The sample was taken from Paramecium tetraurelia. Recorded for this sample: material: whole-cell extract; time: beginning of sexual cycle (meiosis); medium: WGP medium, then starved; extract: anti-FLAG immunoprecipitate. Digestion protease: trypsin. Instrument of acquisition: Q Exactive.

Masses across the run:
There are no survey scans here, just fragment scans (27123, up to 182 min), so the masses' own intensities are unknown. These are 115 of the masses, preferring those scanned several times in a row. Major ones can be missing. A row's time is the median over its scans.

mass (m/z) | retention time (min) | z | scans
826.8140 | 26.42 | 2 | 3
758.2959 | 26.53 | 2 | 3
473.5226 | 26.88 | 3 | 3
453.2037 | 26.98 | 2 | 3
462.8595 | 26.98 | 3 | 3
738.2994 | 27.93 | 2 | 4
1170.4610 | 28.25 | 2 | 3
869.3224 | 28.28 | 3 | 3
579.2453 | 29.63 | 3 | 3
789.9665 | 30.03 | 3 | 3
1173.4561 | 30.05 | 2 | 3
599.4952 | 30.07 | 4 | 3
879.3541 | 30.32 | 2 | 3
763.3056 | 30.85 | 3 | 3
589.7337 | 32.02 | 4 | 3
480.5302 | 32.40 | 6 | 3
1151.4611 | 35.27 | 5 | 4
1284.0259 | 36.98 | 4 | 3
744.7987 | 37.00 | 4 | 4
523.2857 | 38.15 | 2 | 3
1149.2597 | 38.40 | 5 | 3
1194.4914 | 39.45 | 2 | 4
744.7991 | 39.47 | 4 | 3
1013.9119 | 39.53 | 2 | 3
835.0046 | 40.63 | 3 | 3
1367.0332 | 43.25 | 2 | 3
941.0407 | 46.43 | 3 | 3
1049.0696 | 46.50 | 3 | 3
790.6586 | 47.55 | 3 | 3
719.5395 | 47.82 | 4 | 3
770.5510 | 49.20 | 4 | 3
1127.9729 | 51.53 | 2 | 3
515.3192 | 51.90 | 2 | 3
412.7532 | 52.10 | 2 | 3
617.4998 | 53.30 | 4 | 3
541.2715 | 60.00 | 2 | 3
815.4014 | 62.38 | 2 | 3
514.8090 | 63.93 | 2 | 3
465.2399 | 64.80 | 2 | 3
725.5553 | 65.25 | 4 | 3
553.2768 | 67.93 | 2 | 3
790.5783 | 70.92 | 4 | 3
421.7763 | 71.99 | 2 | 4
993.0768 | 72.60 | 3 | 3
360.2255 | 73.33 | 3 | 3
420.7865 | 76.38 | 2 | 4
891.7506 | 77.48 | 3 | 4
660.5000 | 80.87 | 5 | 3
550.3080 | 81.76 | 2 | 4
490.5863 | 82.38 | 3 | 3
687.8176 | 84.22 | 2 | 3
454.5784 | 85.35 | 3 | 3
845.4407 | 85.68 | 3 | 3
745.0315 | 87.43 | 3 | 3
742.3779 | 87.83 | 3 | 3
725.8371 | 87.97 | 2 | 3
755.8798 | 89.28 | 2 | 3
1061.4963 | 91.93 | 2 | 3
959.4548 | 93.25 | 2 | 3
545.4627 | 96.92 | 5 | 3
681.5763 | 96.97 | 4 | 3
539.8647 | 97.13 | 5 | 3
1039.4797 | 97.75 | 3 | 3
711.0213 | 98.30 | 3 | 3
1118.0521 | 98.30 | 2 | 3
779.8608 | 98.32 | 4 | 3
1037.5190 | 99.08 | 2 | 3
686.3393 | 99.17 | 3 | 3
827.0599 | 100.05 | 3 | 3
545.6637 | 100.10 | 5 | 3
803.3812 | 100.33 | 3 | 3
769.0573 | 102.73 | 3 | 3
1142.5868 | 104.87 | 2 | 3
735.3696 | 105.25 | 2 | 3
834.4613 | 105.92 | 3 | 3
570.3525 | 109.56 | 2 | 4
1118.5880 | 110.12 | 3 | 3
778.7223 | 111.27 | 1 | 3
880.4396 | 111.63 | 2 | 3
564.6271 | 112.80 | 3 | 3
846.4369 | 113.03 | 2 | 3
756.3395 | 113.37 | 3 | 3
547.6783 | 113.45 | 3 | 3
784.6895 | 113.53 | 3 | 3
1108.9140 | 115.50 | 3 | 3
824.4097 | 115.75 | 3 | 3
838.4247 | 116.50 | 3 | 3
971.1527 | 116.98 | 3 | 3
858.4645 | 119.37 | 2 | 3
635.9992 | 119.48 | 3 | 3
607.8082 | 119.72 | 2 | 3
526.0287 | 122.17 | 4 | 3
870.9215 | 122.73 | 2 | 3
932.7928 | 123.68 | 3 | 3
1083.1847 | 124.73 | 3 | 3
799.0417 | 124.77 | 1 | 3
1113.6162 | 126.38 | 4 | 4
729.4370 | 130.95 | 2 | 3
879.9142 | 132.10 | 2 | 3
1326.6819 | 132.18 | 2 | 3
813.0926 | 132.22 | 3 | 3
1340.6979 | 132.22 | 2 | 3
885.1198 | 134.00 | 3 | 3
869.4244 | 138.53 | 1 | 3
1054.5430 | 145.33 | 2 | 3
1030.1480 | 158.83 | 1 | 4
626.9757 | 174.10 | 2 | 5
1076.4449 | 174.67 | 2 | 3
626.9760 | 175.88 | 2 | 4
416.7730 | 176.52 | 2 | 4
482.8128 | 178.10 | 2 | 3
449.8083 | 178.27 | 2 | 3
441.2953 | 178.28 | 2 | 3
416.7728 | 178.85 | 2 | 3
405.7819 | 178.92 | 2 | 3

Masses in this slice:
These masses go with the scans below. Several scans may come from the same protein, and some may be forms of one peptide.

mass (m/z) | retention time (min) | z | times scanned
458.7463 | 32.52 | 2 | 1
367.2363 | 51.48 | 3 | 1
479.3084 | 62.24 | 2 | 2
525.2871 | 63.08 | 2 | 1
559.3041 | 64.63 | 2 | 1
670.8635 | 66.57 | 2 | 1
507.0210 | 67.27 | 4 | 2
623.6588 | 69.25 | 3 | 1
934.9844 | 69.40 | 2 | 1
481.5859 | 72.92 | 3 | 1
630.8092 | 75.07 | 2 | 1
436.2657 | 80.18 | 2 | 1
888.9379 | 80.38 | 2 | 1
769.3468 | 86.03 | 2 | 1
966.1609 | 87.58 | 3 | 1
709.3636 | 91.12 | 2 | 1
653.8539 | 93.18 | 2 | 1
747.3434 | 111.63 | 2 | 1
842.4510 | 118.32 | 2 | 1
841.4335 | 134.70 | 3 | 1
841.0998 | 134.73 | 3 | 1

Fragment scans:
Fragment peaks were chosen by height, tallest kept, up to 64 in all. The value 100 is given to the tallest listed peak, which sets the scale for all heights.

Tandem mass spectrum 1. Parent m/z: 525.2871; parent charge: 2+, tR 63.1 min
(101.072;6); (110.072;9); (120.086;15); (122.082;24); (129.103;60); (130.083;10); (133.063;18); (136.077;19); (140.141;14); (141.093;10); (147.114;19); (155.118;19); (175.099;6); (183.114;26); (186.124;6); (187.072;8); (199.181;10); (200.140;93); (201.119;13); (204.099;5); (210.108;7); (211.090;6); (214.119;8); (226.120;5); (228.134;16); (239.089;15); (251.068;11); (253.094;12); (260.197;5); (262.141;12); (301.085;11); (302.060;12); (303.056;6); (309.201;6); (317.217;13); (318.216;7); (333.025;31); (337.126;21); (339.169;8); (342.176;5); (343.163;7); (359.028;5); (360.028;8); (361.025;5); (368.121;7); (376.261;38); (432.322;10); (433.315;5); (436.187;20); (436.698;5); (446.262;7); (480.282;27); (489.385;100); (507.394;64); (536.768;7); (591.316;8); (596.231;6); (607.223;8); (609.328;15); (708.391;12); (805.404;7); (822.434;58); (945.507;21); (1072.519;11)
What it could be:
  NINVEYGLK, 0.99
Protein: FAD/NAD(P)-binding domain-containing protein (GSPATT00031271001, A0BR74)
Fragment matches: 147.114 y(1), 260.197 y(2), 317.217 y(3), 480.282 y(4), 609.328 y(5), 708.391 y(6), 822.434 y(7), 228.134 b(2), 342.176 b(3), 129.103 y(1)-18, 591.316 y(5)-18, 805.404 y(7)-17, 200.140 a(2), 343.163 int NVE, 136.077 Y immonium

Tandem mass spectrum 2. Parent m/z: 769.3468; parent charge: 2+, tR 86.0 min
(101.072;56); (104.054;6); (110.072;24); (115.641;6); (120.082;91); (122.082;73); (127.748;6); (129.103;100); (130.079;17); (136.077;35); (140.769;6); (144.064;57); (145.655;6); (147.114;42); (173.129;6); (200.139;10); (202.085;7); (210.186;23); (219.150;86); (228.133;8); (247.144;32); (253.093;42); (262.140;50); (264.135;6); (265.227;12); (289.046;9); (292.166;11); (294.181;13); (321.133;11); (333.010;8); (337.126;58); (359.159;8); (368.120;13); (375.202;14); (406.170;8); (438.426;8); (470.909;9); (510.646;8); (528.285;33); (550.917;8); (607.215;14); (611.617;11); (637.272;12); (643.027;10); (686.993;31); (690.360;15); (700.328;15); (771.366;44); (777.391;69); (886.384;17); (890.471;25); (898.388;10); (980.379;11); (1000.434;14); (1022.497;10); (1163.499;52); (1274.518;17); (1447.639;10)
What it could be:
  FVQYNDAGDSFFK, 0.90
Protein: FAD/NAD(P)-binding domain-containing protein (GSPATT00031271001, A0BR74)
Fragment matches: 147.114 y(1), 294.181 y(2), 528.285 y(4), 700.328 y(6), 771.366 y(7), 886.384 y(8), 1000.434 y(9), 1163.499 y(10), 247.144 b(2), 375.202 b(3), 129.103 y(1)-18, 637.272 y(11)-18^2+, 219.150 a(2), 406.170 int QYN, 101.072 Q immonium, 120.082 F immonium, 136.077 Y immonium

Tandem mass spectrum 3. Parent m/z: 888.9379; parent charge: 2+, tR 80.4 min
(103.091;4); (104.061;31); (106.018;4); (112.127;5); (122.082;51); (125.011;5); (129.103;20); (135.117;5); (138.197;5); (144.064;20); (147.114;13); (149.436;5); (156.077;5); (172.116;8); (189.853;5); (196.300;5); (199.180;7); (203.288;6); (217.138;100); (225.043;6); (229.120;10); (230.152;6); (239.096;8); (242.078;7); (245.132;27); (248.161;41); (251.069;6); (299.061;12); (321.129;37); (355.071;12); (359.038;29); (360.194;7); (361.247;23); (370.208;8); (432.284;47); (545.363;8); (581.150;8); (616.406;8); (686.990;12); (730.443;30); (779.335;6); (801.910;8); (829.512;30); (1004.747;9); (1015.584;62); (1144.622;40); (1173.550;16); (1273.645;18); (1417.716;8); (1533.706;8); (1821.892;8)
What it could be:
  MLDGSEEGEVNALAITK, 0.99
Protein: Cilia- and flagella-associated protein 52 (GSPATT00025338001, A0EBD7)
Fragment matches: 147.114 y(1), 248.161 y(2), 361.247 y(3), 432.284 y(4), 545.363 y(5), 616.406 y(6), 730.443 y(7), 829.512 y(8), 1015.584 y(10), 1144.622 y(11), 1273.645 y(12), 1417.716 y(14), 245.132 b(2), 129.103 y(1)-18, 230.152 y(2)-18, 217.138 a(2), 229.120 int LD, 370.208 int NALA

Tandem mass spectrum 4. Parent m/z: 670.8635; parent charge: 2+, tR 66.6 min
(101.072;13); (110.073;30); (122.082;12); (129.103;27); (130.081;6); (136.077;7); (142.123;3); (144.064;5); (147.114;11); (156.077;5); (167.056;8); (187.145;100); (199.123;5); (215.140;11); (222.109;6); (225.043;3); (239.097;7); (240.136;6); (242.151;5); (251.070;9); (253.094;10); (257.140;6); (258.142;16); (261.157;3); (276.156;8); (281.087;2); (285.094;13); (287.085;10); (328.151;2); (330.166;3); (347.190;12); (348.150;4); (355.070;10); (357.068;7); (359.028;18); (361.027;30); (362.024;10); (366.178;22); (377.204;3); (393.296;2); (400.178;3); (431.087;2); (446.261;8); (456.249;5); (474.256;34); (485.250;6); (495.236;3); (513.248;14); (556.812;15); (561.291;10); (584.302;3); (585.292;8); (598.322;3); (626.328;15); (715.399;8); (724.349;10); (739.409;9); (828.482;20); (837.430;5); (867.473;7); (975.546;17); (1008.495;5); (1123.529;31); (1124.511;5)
What it could be:
  LDHFLIQPTEK, 0.99
Protein: Nucleolar protein 56 (GSPATT00001585001, A0CX64)
Fragment matches: 147.114 y(1), 276.156 y(2), 377.204 y(3), 474.256 y(4), 715.399 y(6), 828.482 y(7), 975.546 y(8), 556.812 y(9)^2+, 366.178 b(3), 513.248 b(4), 626.328 b(5), 739.409 b(6), 867.473 b(7), 129.103 y(1)-18, 258.142 y(2)-18, 456.249 y(4)-18, 584.302 y(5)-18, 585.292 y(5)-17, 495.236 b(4)-18, 485.250 a(4), 328.151 int PTE, 101.072 Q immonium, 110.073 H immonium
Further peaks fit a co-eluting peptide: TIDGNLYDVAEK/2 at m/z 669.33, with 215.140 b(2), 330.166 b(3), 347.190 y(3), 446.261 y(4), 561.291 y(5), 724.349 y(6), 1008.495 y(9), 1123.529 y(10)

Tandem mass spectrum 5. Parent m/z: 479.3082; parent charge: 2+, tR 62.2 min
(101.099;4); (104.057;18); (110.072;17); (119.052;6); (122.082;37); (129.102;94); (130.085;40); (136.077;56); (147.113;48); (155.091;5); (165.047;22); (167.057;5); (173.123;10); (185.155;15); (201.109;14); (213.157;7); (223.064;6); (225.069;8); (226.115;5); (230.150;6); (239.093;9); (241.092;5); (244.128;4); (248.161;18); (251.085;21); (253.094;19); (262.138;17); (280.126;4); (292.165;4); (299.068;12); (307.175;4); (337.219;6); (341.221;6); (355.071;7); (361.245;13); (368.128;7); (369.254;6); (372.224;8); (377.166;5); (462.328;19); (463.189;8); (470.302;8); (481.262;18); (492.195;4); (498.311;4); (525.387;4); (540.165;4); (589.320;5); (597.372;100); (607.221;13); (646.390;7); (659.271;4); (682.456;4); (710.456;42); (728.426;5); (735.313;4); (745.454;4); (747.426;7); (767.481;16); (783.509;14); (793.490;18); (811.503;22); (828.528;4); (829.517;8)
What it could be:
  VLRLDLTK, 0.80
Protein: a variant or close relative of 40S ribosomal protein S18 (GSPATT00002962001, A0DY77), if the peptide is right
Fragment matches: 147.113 y(1), 248.161 y(2), 361.245 y(3), 745.454 y(6), 213.157 b(2), 597.372 b(5), 710.456 b(6), 811.503 b(7), 129.102 y(1)-18, 130.085 y(1)-17, 230.150 y(2)-18, 728.426 y(6)-17, 793.490 b(7)-18, 682.456 a(6), 783.509 a(7), 470.302 precursor-18^2+

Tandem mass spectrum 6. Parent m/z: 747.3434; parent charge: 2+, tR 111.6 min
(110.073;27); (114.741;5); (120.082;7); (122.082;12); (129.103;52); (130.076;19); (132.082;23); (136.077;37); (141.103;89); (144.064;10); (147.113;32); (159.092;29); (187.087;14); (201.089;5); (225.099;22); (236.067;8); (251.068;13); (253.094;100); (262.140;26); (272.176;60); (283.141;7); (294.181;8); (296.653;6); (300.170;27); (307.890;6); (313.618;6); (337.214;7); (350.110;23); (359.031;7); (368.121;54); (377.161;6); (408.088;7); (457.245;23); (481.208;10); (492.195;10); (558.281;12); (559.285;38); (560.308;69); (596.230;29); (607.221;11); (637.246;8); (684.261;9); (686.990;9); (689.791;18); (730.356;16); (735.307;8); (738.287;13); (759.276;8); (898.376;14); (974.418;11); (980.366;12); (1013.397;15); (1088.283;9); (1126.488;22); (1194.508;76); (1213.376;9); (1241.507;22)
What it could be:
  LWGYDEGICYFK, 0.85
Protein: Cilia- and flagella-associated protein 52 (GSPATT00025338001, A0EBD7)
Fragment matches: 147.113 y(1), 294.181 y(2), 457.245 y(3), 730.356 y(6), 974.418 y(8), 1194.508 y(10), 300.170 b(2), 129.103 y(1)-18, 272.176 a(2), 120.082 F immonium, 136.077 Y immonium, 159.092 W immonium

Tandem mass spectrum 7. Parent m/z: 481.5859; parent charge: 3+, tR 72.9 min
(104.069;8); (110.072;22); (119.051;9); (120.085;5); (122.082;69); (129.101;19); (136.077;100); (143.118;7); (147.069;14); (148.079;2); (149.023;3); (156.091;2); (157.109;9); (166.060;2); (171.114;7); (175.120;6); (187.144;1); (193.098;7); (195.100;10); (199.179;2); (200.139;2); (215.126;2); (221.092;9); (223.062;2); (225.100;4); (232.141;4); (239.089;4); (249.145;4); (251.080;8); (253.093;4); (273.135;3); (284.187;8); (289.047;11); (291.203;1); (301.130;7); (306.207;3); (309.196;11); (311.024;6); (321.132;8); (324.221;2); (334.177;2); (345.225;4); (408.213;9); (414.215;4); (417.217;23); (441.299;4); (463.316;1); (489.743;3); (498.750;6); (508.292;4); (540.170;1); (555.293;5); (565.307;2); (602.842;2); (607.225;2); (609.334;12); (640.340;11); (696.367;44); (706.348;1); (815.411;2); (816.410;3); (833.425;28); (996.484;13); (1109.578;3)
What it could be:
  YGLLYHSTYIGR, 0.99
Protein: Nucleolar protein 56 (GSPATT00001585001, A0CX64)
Fragment matches: 175.120 y(1), 232.141 y(2), 345.225 y(3), 508.292 y(4), 609.334 y(5), 696.367 y(6), 833.425 y(7), 417.217 y(7)^2+, 996.484 y(8), 498.750 y(8)^2+, 1109.578 y(9), 555.293 y(9)^2+, 640.340 y(11)^2+, 221.092 b(2), 334.177 b(3), 157.109 y(1)-18, 815.411 y(7)-18, 408.213 y(7)-18^2+, 489.743 y(8)-18^2+, 816.410 b(7)-18, 193.098 a(2), 143.118 int GL-28, 171.114 int GL, 225.100 int HS, 273.135 int YH-28, 301.130 int YH, 414.215 int LYH, 110.072 H immonium, 136.077 Y immonium

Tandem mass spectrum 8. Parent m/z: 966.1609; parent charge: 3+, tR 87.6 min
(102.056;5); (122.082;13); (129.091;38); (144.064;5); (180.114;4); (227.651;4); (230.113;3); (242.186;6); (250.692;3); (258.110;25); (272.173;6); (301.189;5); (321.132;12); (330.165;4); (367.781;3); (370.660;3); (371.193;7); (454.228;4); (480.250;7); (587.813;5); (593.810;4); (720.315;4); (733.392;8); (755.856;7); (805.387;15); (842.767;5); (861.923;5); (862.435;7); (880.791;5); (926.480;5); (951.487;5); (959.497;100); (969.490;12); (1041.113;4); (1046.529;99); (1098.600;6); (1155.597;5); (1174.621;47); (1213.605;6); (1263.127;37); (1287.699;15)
What it could be:
  AGELTDDEAHKITEVIKSPEAYNIPR, 0.90
Protein: 40S ribosomal protein S18 (GSPATT00002962001, A0DY77)
Fragment matches: 272.173 y(2), 733.392 y(6), 862.435 y(7), 959.497 y(8), 480.250 y(8)^2+, 1046.529 y(9), 1174.621 y(10), 587.813 y(10)^2+, 1287.699 y(11), 1155.597 y(20)^2+, 258.110 b(3), 371.193 b(4), 755.856 b(14)^2+, 805.387 b(15)^2+, 861.923 b(16)^2+, 969.490 b(18)^2+, 454.228 b(5)-18, 230.113 a(3), 242.186 int KI, 330.165 int LTD, 102.056 E immonium

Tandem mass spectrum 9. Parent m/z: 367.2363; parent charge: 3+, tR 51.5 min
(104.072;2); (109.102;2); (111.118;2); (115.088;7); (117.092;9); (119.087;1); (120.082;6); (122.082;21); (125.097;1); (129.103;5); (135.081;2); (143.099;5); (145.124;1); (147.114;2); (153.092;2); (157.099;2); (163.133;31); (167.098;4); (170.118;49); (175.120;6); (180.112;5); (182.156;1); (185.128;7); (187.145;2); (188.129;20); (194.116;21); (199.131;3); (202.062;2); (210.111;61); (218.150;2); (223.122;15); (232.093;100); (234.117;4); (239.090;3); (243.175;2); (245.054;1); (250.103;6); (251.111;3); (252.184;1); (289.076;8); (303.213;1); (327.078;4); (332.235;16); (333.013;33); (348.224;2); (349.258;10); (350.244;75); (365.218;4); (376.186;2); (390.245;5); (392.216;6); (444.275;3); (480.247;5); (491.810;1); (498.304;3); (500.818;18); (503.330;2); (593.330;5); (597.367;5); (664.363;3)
What it could be:
  VLRLDLSKR, 0.90
Protein: 40S ribosomal protein S18 (GSPATT00002962001, A0DY77)
Fragment matches: 175.120 y(1), 303.213 y(2), 390.245 y(3), 503.330 y(4), 444.275 y(7)^2+, 500.818 y(8)^2+, 597.367 b(5), 491.810 y(8)-18^2+

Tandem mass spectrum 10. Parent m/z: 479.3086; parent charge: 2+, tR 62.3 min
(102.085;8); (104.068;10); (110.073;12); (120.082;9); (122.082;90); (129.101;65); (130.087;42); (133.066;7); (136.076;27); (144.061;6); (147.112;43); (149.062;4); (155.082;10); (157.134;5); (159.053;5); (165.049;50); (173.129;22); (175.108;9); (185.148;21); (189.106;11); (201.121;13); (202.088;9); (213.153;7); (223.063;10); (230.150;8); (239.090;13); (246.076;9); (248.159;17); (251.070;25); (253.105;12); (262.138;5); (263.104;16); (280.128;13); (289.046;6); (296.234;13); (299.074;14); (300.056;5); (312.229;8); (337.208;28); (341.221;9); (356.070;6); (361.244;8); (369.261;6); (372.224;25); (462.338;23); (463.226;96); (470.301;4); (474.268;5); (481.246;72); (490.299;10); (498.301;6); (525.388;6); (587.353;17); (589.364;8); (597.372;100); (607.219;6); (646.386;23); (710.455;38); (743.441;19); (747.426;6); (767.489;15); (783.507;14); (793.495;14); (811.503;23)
What it could be:
  VLRLDLTK, 0.65
Protein: a variant or close relative of 40S ribosomal protein S18 (GSPATT00002962001, A0DY77), if the peptide is right
Fragment matches: 147.112 y(1), 248.159 y(2), 361.244 y(3), 369.261 b(3), 597.372 b(5), 710.455 b(6), 811.503 b(7), 129.101 y(1)-18, 130.087 y(1)-17, 230.150 y(2)-18, 793.495 b(7)-18, 783.507 a(7), 470.301 precursor-18^2+, 498.301 int LRLD

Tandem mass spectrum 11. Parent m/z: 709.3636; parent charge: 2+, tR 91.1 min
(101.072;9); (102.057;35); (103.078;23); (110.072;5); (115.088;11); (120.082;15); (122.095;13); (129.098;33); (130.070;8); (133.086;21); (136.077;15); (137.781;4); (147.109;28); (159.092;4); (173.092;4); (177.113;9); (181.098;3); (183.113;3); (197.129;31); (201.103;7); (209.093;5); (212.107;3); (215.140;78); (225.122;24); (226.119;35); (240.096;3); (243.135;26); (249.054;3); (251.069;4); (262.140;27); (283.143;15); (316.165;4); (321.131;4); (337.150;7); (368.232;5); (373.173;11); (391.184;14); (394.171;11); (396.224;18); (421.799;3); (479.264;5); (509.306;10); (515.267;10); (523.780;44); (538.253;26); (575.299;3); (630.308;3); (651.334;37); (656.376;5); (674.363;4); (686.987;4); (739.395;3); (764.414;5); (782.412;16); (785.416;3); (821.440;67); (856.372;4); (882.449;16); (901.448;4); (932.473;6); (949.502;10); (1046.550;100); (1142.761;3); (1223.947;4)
What it could be:
  ELEPQGILFEDK, 0.99
Protein: Vacuolar protein sorting 26 (GSPATT00010066001, A0CSM7)
Fragment matches: 262.140 y(2), 391.184 y(3), 538.253 y(4), 651.334 y(5), 764.414 y(6), 821.440 y(7), 949.502 y(8), 1046.550 y(9), 523.780 y(9)^2+, 243.135 b(2), 373.173 y(3)-18, 932.473 y(8)-17, 515.267 y(9)-17^2+, 225.122 b(2)-18, 102.057 a(1), 215.140 a(2), 226.119 int PQ, 283.143 int PQG, 396.224 int PQGI, 509.306 int PQGIL, 656.376 int PQGILF, 101.072 Q immonium, 120.082 F immonium

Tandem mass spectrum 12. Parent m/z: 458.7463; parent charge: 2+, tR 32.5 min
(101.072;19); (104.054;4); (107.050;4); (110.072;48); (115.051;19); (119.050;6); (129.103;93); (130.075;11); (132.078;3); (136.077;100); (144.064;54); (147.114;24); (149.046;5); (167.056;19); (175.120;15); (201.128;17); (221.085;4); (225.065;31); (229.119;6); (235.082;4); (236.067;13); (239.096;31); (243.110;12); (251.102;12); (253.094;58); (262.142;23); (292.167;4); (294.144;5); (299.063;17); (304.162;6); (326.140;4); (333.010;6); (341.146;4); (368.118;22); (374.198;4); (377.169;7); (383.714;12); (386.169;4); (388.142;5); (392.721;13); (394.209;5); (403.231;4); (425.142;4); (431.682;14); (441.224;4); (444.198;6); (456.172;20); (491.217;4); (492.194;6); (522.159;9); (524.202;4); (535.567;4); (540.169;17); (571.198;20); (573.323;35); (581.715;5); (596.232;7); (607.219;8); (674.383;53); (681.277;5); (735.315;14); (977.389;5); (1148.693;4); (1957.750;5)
What it could be:
  GGQTLGVER, 0.75
Protein: 40S ribosomal protein S18 (GSPATT00002962001, A0DY77), if the peptide is right
Fragment matches: 175.120 y(1), 304.162 y(2), 403.231 y(3), 674.383 y(6), 115.051 b(2), 243.110 b(3), 392.721 y(7)-18^2+, 101.072 Q immonium

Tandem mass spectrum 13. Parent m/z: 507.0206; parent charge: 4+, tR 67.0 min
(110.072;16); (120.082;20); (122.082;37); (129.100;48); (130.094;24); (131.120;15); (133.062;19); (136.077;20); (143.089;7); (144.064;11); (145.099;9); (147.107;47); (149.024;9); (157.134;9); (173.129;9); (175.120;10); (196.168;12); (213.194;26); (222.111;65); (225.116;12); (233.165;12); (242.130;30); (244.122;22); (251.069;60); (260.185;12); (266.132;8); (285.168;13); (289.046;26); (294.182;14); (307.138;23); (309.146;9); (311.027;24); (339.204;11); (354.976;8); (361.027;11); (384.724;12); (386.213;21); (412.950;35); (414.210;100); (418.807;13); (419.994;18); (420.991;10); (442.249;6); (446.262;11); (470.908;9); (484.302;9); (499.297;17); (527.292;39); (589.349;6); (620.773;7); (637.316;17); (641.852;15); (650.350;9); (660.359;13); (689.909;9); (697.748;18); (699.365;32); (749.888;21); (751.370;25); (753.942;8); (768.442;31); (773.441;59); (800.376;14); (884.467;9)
What it could be:
  RAGELTDDEAHKITEVIK, 0.90
Protein: 40S ribosomal protein S18 (GSPATT00002962001, A0DY77)
Fragment matches: 589.349 y(5), 484.302 y(8)^2+, 641.852 y(11)^2+, 699.365 y(12)^2+, 749.888 y(13)^2+, 285.168 b(3), 143.089 b(3)^2+, 414.210 b(4), 527.292 b(5), 129.100 y(1)-18, 386.213 a(4), 499.297 a(5), 110.072 H immonium

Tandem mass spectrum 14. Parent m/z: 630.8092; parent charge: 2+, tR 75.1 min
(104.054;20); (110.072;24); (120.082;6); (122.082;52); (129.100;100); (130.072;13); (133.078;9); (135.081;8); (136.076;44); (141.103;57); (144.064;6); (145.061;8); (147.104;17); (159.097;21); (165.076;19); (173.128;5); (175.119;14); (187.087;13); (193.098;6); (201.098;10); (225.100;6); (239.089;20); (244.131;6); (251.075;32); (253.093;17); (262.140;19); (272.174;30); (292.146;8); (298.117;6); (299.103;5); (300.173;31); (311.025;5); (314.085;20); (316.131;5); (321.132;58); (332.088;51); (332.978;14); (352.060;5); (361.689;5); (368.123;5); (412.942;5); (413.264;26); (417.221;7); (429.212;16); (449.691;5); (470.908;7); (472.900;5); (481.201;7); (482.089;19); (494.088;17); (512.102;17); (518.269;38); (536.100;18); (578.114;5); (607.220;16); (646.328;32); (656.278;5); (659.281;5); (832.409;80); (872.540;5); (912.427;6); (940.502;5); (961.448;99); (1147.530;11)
What it could be:
  IWEWQTANGR, 0.99
Protein: FAD/NAD(P)-binding domain-containing protein (GSPATT00031271001, A0BR74)
Fragment matches: 175.119 y(1), 417.221 y(4), 518.269 y(5), 646.328 y(6), 832.409 y(7), 961.448 y(8), 1147.530 y(9), 300.173 b(2), 429.212 b(3), 272.174 a(2)

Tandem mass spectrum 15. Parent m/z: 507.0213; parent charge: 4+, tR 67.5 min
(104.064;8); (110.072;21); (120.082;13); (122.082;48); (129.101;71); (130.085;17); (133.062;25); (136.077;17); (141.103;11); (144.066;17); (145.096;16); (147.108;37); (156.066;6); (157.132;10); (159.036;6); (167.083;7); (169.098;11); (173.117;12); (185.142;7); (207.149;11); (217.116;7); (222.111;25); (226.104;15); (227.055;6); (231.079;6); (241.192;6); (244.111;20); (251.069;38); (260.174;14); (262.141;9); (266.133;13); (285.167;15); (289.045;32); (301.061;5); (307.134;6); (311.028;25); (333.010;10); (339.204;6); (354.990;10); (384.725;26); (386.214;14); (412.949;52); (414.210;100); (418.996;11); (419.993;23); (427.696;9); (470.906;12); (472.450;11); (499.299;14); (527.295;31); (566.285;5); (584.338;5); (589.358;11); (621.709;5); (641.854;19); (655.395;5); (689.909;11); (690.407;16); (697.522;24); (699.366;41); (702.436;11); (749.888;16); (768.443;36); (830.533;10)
The same precursor as scan 13. The peaks in common include that scan's b(3), b(4), b(5), y(5), y(11)^2+, y(12)^2+ and y(13)^2+.
What it could be:
  RAGELTDDEAHKITEVIK, 0.99
Protein: 40S ribosomal protein S18 (GSPATT00002962001, A0DY77)
Fragment matches: 589.358 y(5), 702.436 y(6), 830.533 y(7), 584.338 y(10)^2+, 641.854 y(11)^2+, 699.366 y(12)^2+, 749.888 y(13)^2+, 285.167 b(3), 414.210 b(4), 527.295 b(5), 129.101 y(1)-18, 130.085 y(1)-17, 386.214 a(4), 499.299 a(5), 110.072 H immonium

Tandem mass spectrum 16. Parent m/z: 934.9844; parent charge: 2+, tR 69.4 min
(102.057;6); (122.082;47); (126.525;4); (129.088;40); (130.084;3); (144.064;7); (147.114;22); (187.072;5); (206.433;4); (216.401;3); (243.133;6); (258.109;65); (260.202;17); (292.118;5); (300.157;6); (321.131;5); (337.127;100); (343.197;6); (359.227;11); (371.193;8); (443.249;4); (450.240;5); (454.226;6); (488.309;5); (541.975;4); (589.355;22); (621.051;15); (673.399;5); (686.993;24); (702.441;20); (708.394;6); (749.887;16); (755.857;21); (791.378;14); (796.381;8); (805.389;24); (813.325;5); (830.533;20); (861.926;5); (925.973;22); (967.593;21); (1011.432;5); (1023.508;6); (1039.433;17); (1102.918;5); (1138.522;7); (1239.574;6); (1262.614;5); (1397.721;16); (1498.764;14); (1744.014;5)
Against scan 13, the neutral mass is about 156.10 Da lighter. The peaks in common include that scan's y(5) and y(13)^2+. Shifted by that mass: that scan's b(4) to 258.109 (b(3) here), b(5) to 371.193 (b(4) here).
What it could be:
  AGELTDDEAHKITEVIK, 0.99
Protein: 40S ribosomal protein S18 (GSPATT00002962001, A0DY77)
Fragment matches: 147.114 y(1), 260.202 y(2), 488.309 y(4), 589.355 y(5), 702.441 y(6), 830.533 y(7), 967.593 y(8), 1397.721 y(12), 1498.764 y(13), 749.887 y(13)^2+, 258.109 b(3), 371.193 b(4), 1039.433 b(10), 755.857 b(14)^2+, 805.389 b(15)^2+, 861.926 b(16)^2+, 130.084 y(1)-17, 454.226 b(5)-18, 813.325 b(8)-18, 1262.614 b(12)-18, 796.381 b(15)-18^2+, 343.197 a(4), 1011.432 a(10), 925.973 precursor-18^2+, 187.072 int GE, 243.133 int EL, 300.157 int GEL, 443.249 int ITEV

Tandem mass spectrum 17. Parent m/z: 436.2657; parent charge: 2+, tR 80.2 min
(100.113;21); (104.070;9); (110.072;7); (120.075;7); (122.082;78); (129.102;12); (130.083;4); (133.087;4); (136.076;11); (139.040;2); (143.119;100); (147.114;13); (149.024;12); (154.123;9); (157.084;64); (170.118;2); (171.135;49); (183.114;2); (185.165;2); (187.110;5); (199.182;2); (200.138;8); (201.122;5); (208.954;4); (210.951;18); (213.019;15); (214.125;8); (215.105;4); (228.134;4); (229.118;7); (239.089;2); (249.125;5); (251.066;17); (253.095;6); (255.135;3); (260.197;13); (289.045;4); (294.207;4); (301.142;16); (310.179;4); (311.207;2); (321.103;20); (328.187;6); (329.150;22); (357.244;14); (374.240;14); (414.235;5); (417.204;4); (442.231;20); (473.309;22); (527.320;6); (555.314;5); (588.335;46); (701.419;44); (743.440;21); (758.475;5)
What it could be:
  GLLDVNIK, 0.99
Protein: FAD/NAD(P)-binding domain-containing protein (GSPATT00031271001, A0BR74)
Fragment matches: 147.114 y(1), 260.197 y(2), 374.240 y(3), 473.309 y(4), 588.335 y(5), 701.419 y(6), 129.102 y(1)-18, 143.119 a(2), 328.187 int LDV, 442.231 int LDVN

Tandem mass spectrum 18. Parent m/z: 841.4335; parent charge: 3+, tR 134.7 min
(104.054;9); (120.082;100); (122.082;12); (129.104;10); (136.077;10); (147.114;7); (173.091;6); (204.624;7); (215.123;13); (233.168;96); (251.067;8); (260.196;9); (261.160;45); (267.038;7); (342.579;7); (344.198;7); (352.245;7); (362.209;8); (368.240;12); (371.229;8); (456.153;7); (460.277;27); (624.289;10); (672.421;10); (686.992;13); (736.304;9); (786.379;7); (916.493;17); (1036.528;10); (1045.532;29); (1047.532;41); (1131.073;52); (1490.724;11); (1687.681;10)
What it could be:
  FLTAGGELNKNTDIMDEVLAELK picked at isotope +1, 0.90
Protein: Nucleolar protein 56 (GSPATT00001585001, A0CX64)
Fragment matches: 147.114 y(1), 260.196 y(2), 460.277 y(4), 672.421 y(6), 916.493 y(8), 1047.532 y(9), 1490.724 y(13), 1131.073 y(21)^2+, 261.160 b(2), 362.209 b(3), 129.104 y(1)-18, 371.229 y(3)-18, 1036.528 y(19)-17^2+, 344.198 b(3)-18, 233.168 a(2), 173.091 int TA, 104.054 M immonium, 120.082 F immonium

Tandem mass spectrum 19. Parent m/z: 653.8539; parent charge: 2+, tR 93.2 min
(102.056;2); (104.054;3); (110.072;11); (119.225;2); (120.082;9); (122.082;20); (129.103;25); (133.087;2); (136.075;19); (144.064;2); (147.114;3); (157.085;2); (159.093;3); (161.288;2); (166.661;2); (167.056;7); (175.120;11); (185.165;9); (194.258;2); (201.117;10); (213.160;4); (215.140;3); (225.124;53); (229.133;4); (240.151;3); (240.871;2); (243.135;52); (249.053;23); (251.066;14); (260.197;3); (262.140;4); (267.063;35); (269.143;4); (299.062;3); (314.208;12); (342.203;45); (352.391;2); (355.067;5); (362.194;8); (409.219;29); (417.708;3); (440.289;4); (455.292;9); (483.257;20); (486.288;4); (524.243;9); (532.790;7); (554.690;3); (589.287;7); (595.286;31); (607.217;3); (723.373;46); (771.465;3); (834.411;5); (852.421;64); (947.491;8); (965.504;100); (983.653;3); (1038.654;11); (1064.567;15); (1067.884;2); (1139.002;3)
What it could be:
  (ac)-SLVLEKADSFR, 0.99
Protein: 40S ribosomal protein S18 (GSPATT00002962001, A0DY77)
Fragment matches: 175.120 y(1), 409.219 y(3), 524.243 y(4), 595.286 y(5), 723.373 y(6), 362.194 y(6)^2+, 852.421 y(7), 965.504 y(8), 483.257 y(8)^2+, 1064.567 y(9), 532.790 y(9)^2+, 243.135 b(2), 342.203 b(3), 455.292 b(4), 834.411 y(7)-18, 417.708 y(7)-18^2+, 947.491 y(8)-18, 225.124 b(2)-18, 102.056 a(1), 215.140 a(2), 314.208 a(3), 185.165 int LV-28, 213.160 int LV, 120.082 F immonium

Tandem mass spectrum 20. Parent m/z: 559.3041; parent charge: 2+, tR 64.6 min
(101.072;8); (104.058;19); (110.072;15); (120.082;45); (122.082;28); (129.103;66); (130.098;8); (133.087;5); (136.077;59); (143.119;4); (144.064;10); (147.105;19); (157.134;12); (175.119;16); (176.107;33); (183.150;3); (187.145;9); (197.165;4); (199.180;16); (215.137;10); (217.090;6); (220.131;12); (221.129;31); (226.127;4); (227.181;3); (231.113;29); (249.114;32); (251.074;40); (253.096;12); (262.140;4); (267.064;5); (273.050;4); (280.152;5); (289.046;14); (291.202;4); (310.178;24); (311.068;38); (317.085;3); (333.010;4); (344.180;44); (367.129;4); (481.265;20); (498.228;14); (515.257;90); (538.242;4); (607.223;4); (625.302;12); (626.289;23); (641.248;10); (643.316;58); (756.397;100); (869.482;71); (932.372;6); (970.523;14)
What it could be:
  FTIIQPNER, 0.99
Protein: FAD/NAD(P)-binding domain-containing protein (GSPATT00031271001, A0BR74)
Fragment matches: 175.119 y(1), 515.257 y(4), 643.316 y(5), 756.397 y(6), 869.482 y(7), 970.523 y(8), 498.228 y(4)-17, 625.302 y(5)-18, 626.289 y(5)-17, 231.113 b(2)-18, 221.129 a(2), 187.145 int TI-28, 215.137 int TI, 101.072 Q immonium, 120.082 F immonium

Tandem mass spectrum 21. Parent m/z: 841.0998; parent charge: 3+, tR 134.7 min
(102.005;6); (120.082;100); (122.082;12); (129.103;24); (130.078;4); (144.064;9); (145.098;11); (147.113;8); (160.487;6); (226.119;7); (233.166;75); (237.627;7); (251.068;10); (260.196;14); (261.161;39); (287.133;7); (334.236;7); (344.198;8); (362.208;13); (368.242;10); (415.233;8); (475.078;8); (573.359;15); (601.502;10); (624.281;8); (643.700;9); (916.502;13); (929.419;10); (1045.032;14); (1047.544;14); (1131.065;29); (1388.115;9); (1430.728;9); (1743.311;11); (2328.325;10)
What it could be:
  FLTAGGELNKNTDIMDEVLAELK, 0.90
Protein: Nucleolar protein 56 (GSPATT00001585001, A0CX64)
Fragment matches: 147.113 y(1), 260.196 y(2), 573.359 y(5), 916.502 y(8), 1047.544 y(9), 1045.032 y(19)^2+, 1131.065 y(21)^2+, 261.161 b(2), 362.208 b(3), 129.103 y(1)-18, 344.198 b(3)-18, 415.233 b(4)-18, 233.166 a(2), 120.082 F immonium

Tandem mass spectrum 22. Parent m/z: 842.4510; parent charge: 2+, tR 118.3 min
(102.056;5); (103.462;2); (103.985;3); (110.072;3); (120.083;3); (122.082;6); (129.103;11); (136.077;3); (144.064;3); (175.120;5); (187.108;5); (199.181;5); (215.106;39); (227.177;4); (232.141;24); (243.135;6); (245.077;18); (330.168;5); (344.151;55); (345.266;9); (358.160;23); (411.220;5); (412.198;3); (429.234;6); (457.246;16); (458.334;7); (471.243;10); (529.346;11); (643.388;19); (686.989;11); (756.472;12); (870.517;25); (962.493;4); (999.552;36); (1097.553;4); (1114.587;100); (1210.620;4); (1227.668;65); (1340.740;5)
What it could be:
  VDELLDENLNAILGR, 0.99
Protein: MPN domain-containing protein (GSPATT00039618001, A0DLR9)
Fragment matches: 175.120 y(1), 232.141 y(2), 529.346 y(5), 643.388 y(6), 756.472 y(7), 870.517 y(8), 999.552 y(9), 1114.587 y(10), 1227.668 y(11), 1340.740 y(12), 215.106 b(2), 344.151 b(3), 1097.553 y(10)-17, 187.108 a(2), 199.181 int LL-28, 227.177 int LL, 243.135 int EL, 245.077 int DE, 358.160 int DEL, 471.243 int DELL, 102.056 E immonium

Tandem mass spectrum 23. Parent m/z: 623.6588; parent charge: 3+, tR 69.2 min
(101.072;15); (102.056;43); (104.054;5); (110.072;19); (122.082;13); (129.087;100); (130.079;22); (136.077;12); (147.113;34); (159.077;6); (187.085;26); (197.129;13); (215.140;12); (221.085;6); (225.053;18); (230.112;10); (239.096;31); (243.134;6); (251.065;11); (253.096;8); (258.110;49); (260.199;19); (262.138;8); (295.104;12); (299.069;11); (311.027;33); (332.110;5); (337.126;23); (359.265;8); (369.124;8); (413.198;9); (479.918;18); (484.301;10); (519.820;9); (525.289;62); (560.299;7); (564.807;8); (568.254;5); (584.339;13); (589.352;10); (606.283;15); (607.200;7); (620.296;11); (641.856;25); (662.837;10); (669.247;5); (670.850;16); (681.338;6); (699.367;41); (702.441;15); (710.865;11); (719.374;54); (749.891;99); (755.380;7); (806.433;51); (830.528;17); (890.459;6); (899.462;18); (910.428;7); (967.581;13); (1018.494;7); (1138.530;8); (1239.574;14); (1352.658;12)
Same neutral mass as scan 16, in a different charge state and at about the same time. Shared peaks include scan 16's b(3), y(1), y(2), y(5), y(6), y(7), y(8) and y(13)^2+.
What it could be:
  AGELTDDEAHKITEVIK, 0.99
Protein: 40S ribosomal protein S18 (GSPATT00002962001, A0DY77)
Fragment matches: 147.113 y(1), 260.199 y(2), 359.265 y(3), 589.352 y(5), 702.441 y(6), 830.528 y(7), 967.581 y(8), 484.301 y(8)^2+, 519.820 y(9)^2+, 584.339 y(10)^2+, 641.856 y(11)^2+, 699.367 y(12)^2+, 749.891 y(13)^2+, 806.433 y(14)^2+, 899.462 y(16)^2+, 258.110 b(3), 890.459 y(16)-18^2+, 101.072 a(2), 230.112 a(3), 332.110 int TDD, 102.056 E immonium, 110.072 H immonium

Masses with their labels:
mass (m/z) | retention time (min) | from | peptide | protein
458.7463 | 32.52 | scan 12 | GGQTLGVER (uncertain) | 40S ribosomal protein S18 (A0DY77), if the peptide is right
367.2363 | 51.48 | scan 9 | VLRLDLSKR | 40S ribosomal protein S18 (A0DY77)
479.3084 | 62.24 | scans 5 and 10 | VLRLDLTK (uncertain) | a variant or close relative of 40S ribosomal protein S18 (A0DY77), if the peptide is right
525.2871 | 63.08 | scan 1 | NINVEYGLK | FAD/NAD(P)-binding domain-containing protein (A0BR74)
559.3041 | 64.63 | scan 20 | FTIIQPNER | FAD/NAD(P)-binding domain-containing protein (A0BR74)
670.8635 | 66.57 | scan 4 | LDHFLIQPTEK | Nucleolar protein 56 (A0CX64)
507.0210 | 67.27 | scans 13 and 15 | RAGELTDDEAHKITEVIK | 40S ribosomal protein S18 (A0DY77)
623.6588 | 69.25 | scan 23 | AGELTDDEAHKITEVIK | 40S ribosomal protein S18 (A0DY77)
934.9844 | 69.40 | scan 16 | AGELTDDEAHKITEVIK | 40S ribosomal protein S18 (A0DY77)
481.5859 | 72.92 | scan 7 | YGLLYHSTYIGR | Nucleolar protein 56 (A0CX64)
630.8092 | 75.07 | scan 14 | IWEWQTANGR | FAD/NAD(P)-binding domain-containing protein (A0BR74)
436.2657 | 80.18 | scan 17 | GLLDVNIK | FAD/NAD(P)-binding domain-containing protein (A0BR74)
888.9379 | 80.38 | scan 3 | MLDGSEEGEVNALAITK | Cilia- and flagella-associated protein 52 (A0EBD7)
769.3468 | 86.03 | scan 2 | FVQYNDAGDSFFK | FAD/NAD(P)-binding domain-containing protein (A0BR74)
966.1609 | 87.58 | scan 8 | AGELTDDEAHKITEVIKSPEAYNIPR | 40S ribosomal protein S18 (A0DY77)
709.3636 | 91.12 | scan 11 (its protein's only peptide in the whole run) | ELEPQGILFEDK | Vacuolar protein sorting 26 (A0CSM7) (rests on one peptide)
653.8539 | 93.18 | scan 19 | (ac)-SLVLEKADSFR | 40S ribosomal protein S18 (A0DY77)
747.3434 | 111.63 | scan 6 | LWGYDEGICYFK | Cilia- and flagella-associated protein 52 (A0EBD7)
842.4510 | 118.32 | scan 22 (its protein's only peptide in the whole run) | VDELLDENLNAILGR | MPN domain-containing protein (A0DLR9) (rests on one peptide)
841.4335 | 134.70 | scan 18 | FLTAGGELNKNTDIMDEVLAELK picked at isotope +1 | Nucleolar protein 56 (A0CX64)
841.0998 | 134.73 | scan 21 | FLTAGGELNKNTDIMDEVLAELK | Nucleolar protein 56 (A0CX64)

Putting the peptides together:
- Scans 1, 2, 14, 17 and 20: 5 peptides of FAD/NAD(P)-binding domain-containing protein (GSPATT00031271001, A0BR74). These scans cover residues 211-220, 227-248, 255-263 and 314-321 of its 473 residues.
- Scans 3 and 6: 2 peptides of Cilia- and flagella-associated protein 52 (GSPATT00025338001, A0EBD7). These scans cover residues 527-543 and 559-570 of its 667 residues.
- Scans 4, 7, 18 and 21: 3 peptides of Nucleolar protein 56 (GSPATT00001585001, A0CX64). These scans cover residues 351-362, 385-395 and 410-432 of its 504 residues.
- Scans 8, 9, 13, 15, 16, 19 and 23: 5 peptides of 40S ribosomal protein S18 (GSPATT00002962001, A0DY77). These scans cover residues 2-12 and 49-83 of its 155 residues. Scans 5, 10 and 12 may belong here too.